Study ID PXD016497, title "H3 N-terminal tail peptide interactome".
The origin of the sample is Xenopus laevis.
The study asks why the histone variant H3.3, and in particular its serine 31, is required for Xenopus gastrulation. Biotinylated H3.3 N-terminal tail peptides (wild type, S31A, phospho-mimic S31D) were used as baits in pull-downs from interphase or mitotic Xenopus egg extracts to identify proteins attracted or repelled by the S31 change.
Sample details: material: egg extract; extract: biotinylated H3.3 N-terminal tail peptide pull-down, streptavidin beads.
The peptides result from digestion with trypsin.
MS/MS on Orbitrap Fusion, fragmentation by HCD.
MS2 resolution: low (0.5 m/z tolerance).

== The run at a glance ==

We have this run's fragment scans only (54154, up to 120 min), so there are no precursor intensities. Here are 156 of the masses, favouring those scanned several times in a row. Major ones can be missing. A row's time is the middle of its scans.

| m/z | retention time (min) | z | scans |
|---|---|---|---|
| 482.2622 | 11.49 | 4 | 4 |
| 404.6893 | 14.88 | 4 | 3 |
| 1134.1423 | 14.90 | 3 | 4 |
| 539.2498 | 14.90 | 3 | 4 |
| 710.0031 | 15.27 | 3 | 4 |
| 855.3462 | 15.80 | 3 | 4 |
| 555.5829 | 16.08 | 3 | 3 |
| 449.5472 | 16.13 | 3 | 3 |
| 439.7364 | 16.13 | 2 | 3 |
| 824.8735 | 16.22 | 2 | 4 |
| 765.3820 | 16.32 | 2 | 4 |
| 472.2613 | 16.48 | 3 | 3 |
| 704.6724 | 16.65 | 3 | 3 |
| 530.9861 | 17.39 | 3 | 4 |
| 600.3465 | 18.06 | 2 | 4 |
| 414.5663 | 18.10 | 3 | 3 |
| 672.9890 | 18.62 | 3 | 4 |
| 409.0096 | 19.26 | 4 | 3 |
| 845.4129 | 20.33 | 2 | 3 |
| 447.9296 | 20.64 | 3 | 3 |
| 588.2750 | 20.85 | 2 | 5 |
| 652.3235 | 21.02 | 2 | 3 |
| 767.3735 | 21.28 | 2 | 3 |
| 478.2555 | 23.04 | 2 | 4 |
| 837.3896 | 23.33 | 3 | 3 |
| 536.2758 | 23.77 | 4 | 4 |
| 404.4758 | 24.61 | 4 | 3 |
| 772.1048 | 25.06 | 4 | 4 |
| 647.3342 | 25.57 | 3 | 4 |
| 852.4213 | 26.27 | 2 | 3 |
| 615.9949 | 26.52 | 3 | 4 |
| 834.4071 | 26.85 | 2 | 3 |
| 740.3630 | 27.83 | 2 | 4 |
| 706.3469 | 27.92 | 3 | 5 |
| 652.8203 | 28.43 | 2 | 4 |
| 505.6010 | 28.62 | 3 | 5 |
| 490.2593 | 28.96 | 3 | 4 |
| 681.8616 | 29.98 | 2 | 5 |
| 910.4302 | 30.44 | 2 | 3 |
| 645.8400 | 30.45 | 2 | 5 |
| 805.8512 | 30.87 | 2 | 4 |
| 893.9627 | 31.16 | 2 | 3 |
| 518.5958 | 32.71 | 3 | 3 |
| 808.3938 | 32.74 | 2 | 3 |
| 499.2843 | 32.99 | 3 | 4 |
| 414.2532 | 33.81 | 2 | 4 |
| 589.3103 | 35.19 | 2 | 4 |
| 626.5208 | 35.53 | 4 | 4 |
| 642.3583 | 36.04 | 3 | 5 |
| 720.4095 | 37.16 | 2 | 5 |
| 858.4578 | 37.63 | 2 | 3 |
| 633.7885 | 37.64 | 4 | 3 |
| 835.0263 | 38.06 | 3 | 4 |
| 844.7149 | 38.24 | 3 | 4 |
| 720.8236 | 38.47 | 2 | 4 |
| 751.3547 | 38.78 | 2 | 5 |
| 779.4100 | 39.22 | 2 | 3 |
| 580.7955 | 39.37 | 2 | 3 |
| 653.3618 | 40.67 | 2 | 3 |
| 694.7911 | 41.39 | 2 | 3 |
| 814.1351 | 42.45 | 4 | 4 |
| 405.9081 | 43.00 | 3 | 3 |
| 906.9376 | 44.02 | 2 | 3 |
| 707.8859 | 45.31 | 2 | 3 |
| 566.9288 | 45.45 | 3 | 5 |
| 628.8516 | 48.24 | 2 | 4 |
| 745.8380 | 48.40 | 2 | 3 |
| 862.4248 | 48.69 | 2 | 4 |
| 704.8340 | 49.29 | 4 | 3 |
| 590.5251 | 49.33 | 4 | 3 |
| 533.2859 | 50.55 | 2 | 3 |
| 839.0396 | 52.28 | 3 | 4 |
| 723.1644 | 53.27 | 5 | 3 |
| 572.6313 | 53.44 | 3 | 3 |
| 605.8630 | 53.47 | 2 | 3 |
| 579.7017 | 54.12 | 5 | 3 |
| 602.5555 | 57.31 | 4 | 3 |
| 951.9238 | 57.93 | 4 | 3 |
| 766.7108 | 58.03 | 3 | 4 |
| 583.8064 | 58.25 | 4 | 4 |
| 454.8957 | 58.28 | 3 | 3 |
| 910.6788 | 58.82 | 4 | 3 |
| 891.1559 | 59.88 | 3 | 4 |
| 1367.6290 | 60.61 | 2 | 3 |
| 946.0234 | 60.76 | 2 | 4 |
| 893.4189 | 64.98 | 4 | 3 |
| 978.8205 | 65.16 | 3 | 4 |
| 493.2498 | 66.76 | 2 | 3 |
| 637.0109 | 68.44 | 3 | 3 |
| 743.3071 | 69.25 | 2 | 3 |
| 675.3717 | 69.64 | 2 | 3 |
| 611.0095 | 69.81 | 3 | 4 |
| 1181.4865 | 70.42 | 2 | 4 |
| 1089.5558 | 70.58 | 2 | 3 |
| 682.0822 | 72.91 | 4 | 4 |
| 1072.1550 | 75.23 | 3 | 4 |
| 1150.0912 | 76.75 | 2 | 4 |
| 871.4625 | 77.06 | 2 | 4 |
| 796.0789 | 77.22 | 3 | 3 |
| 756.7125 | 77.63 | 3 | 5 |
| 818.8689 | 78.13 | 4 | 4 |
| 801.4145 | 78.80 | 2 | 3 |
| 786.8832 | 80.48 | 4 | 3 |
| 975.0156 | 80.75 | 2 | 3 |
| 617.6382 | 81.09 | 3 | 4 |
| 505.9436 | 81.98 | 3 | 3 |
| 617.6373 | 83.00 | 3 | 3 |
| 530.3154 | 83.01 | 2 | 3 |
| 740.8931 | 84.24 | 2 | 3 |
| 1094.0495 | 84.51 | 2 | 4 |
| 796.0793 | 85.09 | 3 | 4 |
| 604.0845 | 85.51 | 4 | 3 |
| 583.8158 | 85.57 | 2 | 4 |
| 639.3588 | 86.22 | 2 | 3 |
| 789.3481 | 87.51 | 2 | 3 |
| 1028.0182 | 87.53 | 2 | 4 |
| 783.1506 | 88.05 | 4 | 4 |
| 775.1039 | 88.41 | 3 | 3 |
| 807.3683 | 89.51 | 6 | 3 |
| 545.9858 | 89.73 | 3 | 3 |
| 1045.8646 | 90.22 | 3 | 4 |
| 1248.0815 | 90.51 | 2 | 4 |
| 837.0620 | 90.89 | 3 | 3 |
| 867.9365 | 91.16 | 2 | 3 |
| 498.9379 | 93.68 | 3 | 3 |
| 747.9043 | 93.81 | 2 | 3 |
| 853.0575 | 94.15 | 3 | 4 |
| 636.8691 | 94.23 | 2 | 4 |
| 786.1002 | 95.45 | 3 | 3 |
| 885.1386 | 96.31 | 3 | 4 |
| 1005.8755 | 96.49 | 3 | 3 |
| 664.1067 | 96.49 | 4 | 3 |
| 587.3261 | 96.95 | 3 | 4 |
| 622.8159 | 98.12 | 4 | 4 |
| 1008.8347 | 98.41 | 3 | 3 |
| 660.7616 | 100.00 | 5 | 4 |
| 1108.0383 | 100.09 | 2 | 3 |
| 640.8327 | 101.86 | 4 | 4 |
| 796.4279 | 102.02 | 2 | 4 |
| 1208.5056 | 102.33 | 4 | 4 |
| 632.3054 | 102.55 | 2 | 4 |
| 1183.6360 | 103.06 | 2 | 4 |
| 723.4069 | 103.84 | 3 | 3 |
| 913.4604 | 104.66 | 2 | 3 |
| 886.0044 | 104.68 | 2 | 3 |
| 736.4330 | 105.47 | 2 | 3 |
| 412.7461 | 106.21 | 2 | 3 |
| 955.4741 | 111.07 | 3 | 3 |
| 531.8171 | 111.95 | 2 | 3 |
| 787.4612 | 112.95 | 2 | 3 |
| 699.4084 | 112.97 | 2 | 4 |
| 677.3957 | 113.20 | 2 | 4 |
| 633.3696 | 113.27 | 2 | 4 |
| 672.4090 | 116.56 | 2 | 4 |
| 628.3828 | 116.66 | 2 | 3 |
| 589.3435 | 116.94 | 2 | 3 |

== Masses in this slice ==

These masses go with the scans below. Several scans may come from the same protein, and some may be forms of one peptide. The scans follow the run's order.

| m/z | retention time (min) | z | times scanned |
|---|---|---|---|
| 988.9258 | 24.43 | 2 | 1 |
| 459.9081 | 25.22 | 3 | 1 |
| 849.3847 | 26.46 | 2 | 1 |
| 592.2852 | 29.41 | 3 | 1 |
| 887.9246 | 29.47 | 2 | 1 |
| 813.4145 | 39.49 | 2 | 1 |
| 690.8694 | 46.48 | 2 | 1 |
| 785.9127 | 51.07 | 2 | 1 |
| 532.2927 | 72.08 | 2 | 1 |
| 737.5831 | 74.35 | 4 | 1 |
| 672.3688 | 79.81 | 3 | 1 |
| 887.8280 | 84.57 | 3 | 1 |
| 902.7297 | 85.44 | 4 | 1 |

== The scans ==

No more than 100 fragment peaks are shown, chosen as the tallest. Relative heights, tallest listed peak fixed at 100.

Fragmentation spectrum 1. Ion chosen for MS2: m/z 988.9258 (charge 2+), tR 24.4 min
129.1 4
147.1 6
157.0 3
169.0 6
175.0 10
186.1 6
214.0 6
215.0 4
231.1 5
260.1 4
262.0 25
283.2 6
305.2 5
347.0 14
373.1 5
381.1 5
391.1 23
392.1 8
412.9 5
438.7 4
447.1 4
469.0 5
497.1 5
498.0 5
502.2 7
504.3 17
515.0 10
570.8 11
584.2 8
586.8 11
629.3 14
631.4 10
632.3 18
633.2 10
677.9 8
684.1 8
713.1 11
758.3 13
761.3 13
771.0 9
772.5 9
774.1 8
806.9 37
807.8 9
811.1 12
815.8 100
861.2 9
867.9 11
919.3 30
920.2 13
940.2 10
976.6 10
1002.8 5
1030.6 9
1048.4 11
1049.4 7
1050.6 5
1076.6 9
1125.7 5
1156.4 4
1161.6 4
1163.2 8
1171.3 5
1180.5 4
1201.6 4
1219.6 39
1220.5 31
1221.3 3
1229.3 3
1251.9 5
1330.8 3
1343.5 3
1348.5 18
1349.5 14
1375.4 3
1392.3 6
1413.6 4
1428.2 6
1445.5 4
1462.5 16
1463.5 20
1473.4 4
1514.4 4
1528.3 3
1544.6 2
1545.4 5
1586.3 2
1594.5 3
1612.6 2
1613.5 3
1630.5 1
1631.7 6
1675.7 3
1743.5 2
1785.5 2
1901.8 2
What each peak is: [(262.0, "y2"), (391.1, "y3"), (504.3, "y4"), (632.3, "y5"), (761.3, "y6"), (919.3, "y8"), (1048.4, "y9"), (1219.6, "y11"), (1348.5, "y12"), (1462.5, "y13"), (815.8, "y15 2+"), (347.0, "b4"), (515.0, "b6"), (629.3, "b7"), (758.3, "b8"), (1473.4, "b15"), (373.1, "y3-H2O"), (1201.6, "y11-H2O"), (1612.6, "y15-H2O"), (1613.5, "y15-NH3"), (806.9, "y15-H2O 2+"), (214.0, "b3-H2O"), (497.1, "b6-H2O"), (147.1, "a2"), (175.0, "y1 or b2"), (392.1, "y3 iso1"), (633.2, "y5 iso1"), (920.2, "y8 iso1"), (1049.4, "y9 iso1"), (1220.5, "y11 iso1"), (1349.5, "y12 iso1")]
Possible identities:
1. SSGDPANEGNESAEQIESR [almost certain, 99%]

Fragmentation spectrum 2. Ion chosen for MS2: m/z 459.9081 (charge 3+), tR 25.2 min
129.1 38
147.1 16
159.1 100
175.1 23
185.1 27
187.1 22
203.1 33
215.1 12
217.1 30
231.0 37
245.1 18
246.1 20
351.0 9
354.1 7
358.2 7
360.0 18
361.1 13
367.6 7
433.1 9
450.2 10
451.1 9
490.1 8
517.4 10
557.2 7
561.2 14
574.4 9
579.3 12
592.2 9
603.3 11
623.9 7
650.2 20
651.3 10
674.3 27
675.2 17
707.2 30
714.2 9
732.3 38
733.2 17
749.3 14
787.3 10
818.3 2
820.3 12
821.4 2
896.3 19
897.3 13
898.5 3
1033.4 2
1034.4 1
What each peak is: [(175.1, "y1"), (450.2, "y3"), (579.3, "y4"), (650.2, "y5"), (749.3, "y6"), (896.3, "y7"), (1033.4, "y8"), (517.4, "y8 2+"), (574.4, "y9 2+"), (623.9, "y10 2+"), (231.0, "b2"), (433.1, "y3-NH3"), (561.2, "y4-H2O"), (732.3, "y6-NH3"), (203.1, "a2"), (651.3, "y5 iso1"), (733.2, "y6-NH3 iso1"), (897.3, "y7 iso1"), (1034.4, "y8 iso1")]
Possible identities:
1. MVNHFVAEFKR [almost certain, 99%]

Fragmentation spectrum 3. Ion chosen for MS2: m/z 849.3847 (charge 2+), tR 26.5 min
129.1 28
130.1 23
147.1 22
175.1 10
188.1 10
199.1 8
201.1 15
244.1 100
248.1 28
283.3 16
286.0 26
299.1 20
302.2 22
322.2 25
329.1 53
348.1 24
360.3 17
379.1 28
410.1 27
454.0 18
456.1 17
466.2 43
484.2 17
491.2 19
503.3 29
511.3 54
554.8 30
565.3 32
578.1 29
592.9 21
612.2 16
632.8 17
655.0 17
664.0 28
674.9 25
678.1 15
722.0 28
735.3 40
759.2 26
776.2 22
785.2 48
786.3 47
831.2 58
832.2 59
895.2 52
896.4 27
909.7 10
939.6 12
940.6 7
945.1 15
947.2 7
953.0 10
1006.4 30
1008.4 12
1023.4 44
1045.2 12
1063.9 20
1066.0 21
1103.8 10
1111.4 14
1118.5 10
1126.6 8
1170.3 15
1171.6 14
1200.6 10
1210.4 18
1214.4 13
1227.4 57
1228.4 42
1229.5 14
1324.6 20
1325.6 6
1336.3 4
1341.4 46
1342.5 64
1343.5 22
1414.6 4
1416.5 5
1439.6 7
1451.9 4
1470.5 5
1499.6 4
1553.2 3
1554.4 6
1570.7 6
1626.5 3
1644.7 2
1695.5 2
What each peak is: [(147.1, "y1"), (248.1, "y2"), (491.2, "y4"), (578.1, "y5"), (895.2, "y8"), (1023.4, "y9"), (1170.3, "y10"), (1227.4, "y11"), (1341.4, "y12"), (1626.5, "y15"), (244.1, "b3"), (1210.4, "y11-NH3"), (454.0, "b5-NH3"), (329.1, "a4"), (129.1, "b2 or y1-H2O"), (785.2, "y14 2+ or b8-H2O"), (1228.4, "y11 iso1")]
Possible identities:
1. AGDINGFQSTESNETK [almost certain, 99%]

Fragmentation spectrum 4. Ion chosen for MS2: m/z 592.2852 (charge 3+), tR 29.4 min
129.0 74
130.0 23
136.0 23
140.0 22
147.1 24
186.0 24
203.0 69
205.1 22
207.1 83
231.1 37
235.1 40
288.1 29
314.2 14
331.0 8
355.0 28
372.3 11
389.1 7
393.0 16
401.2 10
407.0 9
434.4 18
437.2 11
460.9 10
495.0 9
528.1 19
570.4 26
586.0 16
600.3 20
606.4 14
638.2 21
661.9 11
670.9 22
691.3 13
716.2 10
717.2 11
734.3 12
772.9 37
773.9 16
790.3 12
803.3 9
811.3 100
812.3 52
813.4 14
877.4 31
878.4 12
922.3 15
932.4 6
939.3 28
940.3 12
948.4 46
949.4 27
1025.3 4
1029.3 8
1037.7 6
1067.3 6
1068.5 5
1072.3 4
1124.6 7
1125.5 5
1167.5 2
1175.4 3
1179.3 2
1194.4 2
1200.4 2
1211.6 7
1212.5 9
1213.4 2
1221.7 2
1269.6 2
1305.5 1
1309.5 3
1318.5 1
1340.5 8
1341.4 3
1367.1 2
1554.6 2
What each peak is: [(437.2, "y3"), (600.3, "y4"), (811.3, "y6"), (939.3, "y7"), (1124.6, "y9"), (1211.6, "y10"), (606.4, "y10 2+"), (1340.5, "y11"), (670.9, "y11 2+"), (772.9, "y13 2+"), (231.1, "b2"), (288.1, "b3"), (355.0, "b7 2+"), (1175.4, "b11"), (203.0, "a2"), (136.0, "imm(Y)"), (812.3, "y6 iso1"), (940.3, "y7 iso1"), (1125.5, "y9 iso1"), (1341.4, "y11 iso1")]
Possible identities:
1. TEGFESGKQPNYYVR [almost certain, 99%]

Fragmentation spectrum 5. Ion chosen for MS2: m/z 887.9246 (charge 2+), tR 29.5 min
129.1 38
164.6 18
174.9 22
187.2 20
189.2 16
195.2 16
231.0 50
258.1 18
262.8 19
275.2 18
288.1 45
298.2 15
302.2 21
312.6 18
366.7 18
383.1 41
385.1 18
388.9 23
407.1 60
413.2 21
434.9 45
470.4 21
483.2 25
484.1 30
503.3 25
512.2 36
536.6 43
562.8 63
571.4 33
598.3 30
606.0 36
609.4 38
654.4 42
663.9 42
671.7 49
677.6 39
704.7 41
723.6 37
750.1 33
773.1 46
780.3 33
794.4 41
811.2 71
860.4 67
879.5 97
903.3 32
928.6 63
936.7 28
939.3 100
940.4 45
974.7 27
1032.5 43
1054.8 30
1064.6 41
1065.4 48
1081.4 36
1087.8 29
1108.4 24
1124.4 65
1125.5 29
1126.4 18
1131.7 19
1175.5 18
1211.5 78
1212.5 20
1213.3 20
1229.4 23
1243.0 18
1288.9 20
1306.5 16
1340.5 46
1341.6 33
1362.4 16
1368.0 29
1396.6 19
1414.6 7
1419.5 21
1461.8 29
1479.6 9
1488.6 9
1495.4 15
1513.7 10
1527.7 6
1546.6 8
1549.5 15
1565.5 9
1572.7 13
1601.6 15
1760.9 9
Same neutral mass as scan 4, at another charge and at about the same time. The peaks in common include that scan's b3, b11, y6, y7, y9, y10, y11 and y13 2+.
What each peak is: [(174.9, "y1"), (811.2, "y6"), (939.3, "y7"), (470.4, "y7 2+"), (1124.4, "y9"), (562.8, "y9 2+"), (1211.5, "y10"), (1340.5, "y11"), (773.1, "y13 2+"), (231.0, "b2"), (288.1, "b3"), (434.9, "b4"), (1175.5, "b11"), (1527.7, "y13-NH3"), (407.1, "a4"), (940.4, "y7 iso1"), (1125.5, "y9 iso1"), (1212.5, "y10 iso1"), (1341.6, "y11 iso1")]
Possible identities:
1. TEGFESGKQPNYYVR [almost certain, 99%]

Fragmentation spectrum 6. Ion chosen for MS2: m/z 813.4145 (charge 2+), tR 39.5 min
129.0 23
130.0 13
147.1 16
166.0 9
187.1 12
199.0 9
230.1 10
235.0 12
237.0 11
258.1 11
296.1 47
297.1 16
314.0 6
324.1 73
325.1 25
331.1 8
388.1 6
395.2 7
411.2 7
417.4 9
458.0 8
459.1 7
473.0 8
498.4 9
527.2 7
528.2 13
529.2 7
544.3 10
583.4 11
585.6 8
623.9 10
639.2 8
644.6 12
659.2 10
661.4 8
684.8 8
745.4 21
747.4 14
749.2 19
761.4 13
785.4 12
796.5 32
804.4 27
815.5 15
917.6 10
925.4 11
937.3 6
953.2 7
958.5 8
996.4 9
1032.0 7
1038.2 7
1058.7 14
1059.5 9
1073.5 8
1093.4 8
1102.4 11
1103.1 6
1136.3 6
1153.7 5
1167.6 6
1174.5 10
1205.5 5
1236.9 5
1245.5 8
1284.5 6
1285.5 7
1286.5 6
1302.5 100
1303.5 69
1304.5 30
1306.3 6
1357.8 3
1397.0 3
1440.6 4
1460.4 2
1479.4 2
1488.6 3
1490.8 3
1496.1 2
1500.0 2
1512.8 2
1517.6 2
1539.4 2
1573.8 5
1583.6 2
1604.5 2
What each peak is: [(147.1, "y1"), (544.3, "y5"), (659.2, "y6"), (1058.7, "y10"), (1205.5, "y11"), (1302.5, "y12"), (1488.6, "y13"), (324.1, "b2"), (129.0, "y1-H2O"), (527.2, "y5-NH3"), (1284.5, "y12-H2O"), (1285.5, "y12-NH3"), (296.1, "a2"), (804.4, "precursor-H2O 2+"), (1059.5, "y10 iso1"), (1286.5, "y12-NH3 iso1"), (1303.5, "y12 iso1")]
Possible identities:
1. HWPFNVVSDSGRPK [almost certain, 98%]

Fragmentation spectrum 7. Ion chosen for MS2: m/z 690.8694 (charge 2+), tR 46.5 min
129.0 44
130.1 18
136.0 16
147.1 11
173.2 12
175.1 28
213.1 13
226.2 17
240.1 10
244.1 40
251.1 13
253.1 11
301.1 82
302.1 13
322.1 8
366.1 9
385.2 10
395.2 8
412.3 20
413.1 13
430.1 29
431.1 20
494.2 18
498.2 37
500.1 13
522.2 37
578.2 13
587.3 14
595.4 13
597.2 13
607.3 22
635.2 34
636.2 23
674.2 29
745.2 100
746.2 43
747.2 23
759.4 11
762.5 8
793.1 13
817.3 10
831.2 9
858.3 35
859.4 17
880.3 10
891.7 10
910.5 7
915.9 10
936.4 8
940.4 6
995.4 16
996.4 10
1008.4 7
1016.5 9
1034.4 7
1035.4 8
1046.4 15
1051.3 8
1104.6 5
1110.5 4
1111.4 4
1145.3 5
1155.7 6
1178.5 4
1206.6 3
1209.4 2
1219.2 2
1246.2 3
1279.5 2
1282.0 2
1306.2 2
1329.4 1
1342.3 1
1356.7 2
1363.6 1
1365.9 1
What each peak is: [(175.1, "y1"), (500.1, "y4"), (587.3, "y5"), (674.2, "y6"), (745.2, "y7"), (858.3, "y8"), (430.1, "y8 2+"), (995.4, "y9"), (498.2, "y9 2+"), (1110.5, "y10"), (385.2, "b4"), (522.2, "b5"), (635.2, "b6"), (880.3, "b9"), (1206.6, "y11-NH3"), (129.0, "a2"), (494.2, "a5"), (607.3, "a6"), (746.2, "y7 iso1"), (859.4, "y8 iso1"), (996.4, "y9 iso1"), (1111.4, "y10 iso1")]
Possible identities:
1. VGLDHIASSPLDR picked at isotope +1 [almost certain, 99%]

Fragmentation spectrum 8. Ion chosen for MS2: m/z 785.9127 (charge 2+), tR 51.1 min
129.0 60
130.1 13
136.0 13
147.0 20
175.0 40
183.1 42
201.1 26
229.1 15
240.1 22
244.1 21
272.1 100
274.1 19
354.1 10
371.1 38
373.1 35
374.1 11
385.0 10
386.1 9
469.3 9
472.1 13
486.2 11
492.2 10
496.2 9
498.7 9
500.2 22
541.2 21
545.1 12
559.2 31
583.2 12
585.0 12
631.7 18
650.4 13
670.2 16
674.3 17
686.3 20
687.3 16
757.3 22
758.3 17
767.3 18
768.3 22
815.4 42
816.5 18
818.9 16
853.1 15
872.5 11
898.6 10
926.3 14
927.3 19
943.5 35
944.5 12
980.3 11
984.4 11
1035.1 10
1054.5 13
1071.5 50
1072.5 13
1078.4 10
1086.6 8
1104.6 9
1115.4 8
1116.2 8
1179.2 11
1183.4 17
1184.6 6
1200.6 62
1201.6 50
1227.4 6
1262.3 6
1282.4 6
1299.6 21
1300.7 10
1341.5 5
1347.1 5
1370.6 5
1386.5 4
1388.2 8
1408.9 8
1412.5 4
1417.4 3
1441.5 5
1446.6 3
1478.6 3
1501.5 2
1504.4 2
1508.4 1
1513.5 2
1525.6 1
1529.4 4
What each peak is: [(175.0, "y1"), (274.1, "y2"), (373.1, "y3"), (559.2, "y5"), (687.3, "y6"), (815.4, "y7"), (943.5, "y8"), (1071.5, "y9"), (1200.6, "y10"), (1299.6, "y11"), (650.4, "y11 2+"), (1370.6, "y12"), (201.1, "b2"), (272.1, "b3"), (371.1, "b4"), (500.2, "b5"), (541.2, "y5-H2O"), (670.2, "y6-NH3"), (1054.5, "y9-NH3"), (183.1, "b2-H2O"), (244.1, "a3"), (984.4, "a9"), (472.1, "a5 or y4"), (374.1, "y3 iso1"), (816.5, "y7 iso1"), (944.5, "y8 iso1"), (1072.5, "y9 iso1"), (1201.6, "y10 iso1"), (1300.7, "y11 iso1")]
Possible identities:
1. [+42.0106]-SAAVEQQQQSVVVR [almost certain, 99%]

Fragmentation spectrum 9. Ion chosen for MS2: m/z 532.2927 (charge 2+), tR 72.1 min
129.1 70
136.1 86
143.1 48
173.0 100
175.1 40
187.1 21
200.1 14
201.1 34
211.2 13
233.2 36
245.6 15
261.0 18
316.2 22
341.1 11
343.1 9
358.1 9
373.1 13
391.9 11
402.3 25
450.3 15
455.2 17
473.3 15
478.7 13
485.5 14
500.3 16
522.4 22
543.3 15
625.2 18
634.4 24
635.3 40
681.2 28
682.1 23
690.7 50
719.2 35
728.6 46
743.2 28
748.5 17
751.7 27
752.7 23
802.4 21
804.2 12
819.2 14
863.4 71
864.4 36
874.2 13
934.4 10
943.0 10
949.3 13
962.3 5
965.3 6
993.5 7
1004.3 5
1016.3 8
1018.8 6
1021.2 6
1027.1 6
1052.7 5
What each peak is: [(175.1, "y1"), (522.4, "y4"), (635.3, "y5"), (748.5, "y6"), (863.4, "y7"), (201.1, "b2"), (316.2, "b3"), (173.0, "a2"), (864.4, "y7 iso1")]
Possible identities:
1. TVDLIEFAR [almost certain, 99%]

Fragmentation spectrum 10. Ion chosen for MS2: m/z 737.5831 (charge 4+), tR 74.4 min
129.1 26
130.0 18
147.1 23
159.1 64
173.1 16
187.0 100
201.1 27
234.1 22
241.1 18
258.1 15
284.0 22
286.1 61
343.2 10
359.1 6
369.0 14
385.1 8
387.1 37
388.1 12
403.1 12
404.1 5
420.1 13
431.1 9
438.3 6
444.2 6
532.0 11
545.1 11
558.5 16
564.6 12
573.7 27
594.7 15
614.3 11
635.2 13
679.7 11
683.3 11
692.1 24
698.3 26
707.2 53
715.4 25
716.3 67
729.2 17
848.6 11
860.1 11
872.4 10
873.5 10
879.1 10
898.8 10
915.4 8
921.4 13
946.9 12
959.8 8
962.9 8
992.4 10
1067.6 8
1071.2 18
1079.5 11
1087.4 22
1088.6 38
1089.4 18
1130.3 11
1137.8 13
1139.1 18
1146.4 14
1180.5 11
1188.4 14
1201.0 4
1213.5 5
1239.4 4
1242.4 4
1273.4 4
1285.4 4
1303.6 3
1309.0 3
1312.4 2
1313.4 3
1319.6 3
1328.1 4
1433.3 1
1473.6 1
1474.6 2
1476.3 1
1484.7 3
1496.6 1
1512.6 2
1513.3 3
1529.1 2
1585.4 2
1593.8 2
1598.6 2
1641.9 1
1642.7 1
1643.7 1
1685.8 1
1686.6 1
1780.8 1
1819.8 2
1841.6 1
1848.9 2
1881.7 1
What each peak is: no ion series assigned
Possible identities: no reliable match

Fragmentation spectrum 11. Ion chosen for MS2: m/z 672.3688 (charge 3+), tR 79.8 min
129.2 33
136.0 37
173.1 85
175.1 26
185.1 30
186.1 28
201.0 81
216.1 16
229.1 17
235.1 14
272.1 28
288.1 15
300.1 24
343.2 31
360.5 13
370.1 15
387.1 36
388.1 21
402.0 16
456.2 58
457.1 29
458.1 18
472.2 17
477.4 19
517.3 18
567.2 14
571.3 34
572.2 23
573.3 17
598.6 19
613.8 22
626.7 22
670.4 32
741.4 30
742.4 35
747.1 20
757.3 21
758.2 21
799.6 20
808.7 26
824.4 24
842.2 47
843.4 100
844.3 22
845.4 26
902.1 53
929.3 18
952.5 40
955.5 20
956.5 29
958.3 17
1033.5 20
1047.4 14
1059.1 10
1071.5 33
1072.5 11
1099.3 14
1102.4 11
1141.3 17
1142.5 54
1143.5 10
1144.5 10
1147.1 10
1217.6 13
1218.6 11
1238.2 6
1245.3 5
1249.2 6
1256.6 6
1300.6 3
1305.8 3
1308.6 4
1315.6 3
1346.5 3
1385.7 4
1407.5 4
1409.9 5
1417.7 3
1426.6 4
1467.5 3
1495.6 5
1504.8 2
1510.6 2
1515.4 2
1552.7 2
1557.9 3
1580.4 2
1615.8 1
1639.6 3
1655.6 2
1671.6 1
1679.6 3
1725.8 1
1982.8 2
What each peak is: no ion series assigned
Possible identities: none found

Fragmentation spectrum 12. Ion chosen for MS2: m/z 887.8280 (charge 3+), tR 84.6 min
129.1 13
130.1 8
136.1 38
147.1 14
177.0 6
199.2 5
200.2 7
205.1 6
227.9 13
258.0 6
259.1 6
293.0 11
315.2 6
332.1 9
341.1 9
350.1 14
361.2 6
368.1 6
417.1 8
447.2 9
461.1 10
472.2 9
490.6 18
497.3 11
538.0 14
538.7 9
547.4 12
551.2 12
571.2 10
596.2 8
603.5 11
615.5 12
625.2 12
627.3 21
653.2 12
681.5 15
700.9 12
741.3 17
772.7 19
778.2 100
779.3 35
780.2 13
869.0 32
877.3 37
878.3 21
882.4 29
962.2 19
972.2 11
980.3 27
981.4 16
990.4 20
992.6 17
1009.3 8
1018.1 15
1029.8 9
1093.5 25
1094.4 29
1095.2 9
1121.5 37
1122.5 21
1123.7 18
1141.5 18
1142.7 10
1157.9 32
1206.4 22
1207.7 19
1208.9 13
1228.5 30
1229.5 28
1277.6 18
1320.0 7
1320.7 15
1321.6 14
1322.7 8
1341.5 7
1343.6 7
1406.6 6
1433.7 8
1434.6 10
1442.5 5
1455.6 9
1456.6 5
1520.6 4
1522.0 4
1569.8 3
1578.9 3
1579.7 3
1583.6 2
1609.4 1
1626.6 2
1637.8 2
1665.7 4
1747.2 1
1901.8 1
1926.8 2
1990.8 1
What each peak is: [(147.1, "y1"), (417.1, "y4"), (627.3, "y6"), (741.3, "y7"), (1141.5, "y11"), (571.2, "y11 2+"), (1228.5, "y12"), (1341.5, "y13"), (1455.6, "y14"), (551.2, "b5"), (447.2, "b8 2+"), (980.3, "b9"), (490.6, "b9 2+"), (1093.5, "b10"), (547.4, "b10 2+"), (1206.4, "b11"), (1320.7, "b12"), (1433.7, "b13"), (1520.6, "b14"), (1018.1, "b19 2+"), (962.2, "b9-H2O"), (981.4, "b9 iso1"), (1142.7, "y11 iso1"), (1229.5, "y12 iso1"), (1321.6, "b12 iso1"), (1456.6, "y14 iso1")]
Possible identities:
1. [+42.0106]-AAPLRQDVSLLNISGSQKNPLGNVK [almost certain, 99%]

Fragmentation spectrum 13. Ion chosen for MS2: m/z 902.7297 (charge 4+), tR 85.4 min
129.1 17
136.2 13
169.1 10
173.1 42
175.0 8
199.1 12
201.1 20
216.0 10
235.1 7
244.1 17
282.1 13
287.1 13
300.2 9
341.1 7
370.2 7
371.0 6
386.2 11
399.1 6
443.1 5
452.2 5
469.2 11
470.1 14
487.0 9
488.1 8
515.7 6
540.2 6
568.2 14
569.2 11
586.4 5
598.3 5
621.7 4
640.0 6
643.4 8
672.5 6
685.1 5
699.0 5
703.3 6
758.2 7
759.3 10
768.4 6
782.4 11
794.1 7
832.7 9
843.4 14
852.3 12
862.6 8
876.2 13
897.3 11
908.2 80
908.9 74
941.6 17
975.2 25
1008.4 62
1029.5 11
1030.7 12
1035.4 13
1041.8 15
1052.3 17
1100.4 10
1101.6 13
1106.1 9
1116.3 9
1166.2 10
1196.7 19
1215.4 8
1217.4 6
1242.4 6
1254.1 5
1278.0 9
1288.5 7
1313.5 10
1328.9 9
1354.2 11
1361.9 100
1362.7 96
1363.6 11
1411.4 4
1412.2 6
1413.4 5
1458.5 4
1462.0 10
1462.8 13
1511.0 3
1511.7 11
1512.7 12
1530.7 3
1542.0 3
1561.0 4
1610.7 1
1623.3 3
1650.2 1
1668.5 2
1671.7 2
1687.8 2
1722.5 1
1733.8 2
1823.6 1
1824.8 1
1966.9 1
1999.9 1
What each peak is: [(175.0, "y1"), (1029.5, "y10"), (1100.4, "y11"), (643.4, "y18 3+"), (1008.4, "y19 2+"), (1278.0, "y23 2+"), (852.3, "y23 3+"), (1313.5, "y24 2+"), (876.2, "y24 3+"), (1361.9, "y25 2+"), (908.2, "y25 3+"), (1411.4, "y26 2+"), (941.6, "y26 3+"), (1462.0, "y27 2+"), (975.2, "y27 3+"), (1511.7, "y28 2+"), (1561.0, "y29 2+"), (201.1, "b2"), (244.1, "b5 2+"), (586.4, "b6"), (1254.1, "b23 2+"), (370.2, "y3-NH3"), (399.1, "b4-NH3"), (469.2, "b5-H2O"), (470.1, "b5-NH3"), (568.2, "b6-H2O"), (768.4, "b8-H2O"), (173.1, "a2"), (487.0, "y9 2+ or b5"), (136.2, "imm(Y)")]
Possible identities:
1. TVTNAVVTVPAYFNDSQRQATKDAGTISGLNVLR picked at isotope +1 [more likely than not, 70%]
2. TVTNAVVTVPAYFNDSQRQATKDAGTISGLN[+0.9840]VLR [less likely, 30%]

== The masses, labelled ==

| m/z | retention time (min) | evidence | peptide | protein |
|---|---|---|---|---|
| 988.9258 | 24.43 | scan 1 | SSGDPANEGNESAEQIESR | a variant or close relative of plin2.S |
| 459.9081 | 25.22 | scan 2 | MVNHFVAEFKR | hspa1l.S |
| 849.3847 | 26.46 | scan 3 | AGDINGFQSTESNETK | arhgap18.L |
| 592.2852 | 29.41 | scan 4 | TEGFESGKQPNYYVR | plin2.S |
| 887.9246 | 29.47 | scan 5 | TEGFESGKQPNYYVR | plin2.S |
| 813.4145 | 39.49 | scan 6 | HWPFNVVSDSGRPK | hspa1l.S |
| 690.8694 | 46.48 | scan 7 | VGLDHIASSPLDR picked at isotope +1 | hnrnpm.L |
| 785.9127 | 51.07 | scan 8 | [+42.0106]-SAAVEQQQQSVVVR | plin2.S |
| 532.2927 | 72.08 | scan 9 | TVDLIEFAR | plin2.S |
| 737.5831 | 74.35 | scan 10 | unlabelled | - |
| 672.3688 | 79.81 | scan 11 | unlabelled | - |
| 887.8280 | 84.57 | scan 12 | [+42.0106]-AAPLRQDVSLLNISGSQKNPLGNVK | dctn6.L |
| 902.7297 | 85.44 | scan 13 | TVTNAVVTVPAYFNDSQRQATKDAGTISGLNVLR picked at isotope +1 (uncertain) | hspa1l.S |

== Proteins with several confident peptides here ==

- Scans 1, 4, 5, 8 and 9: 4 peptides of Perilipin (plin2.S, A0A8J0TRN6) or of its close relatives.
- Scans 2, 6 and 13: 3 peptides of Heat shock 70 kDa protein (hspa1l.S, Q8AVE2). These scans cover residues 89-102, 138-171 and 237-247 of its 650 residues.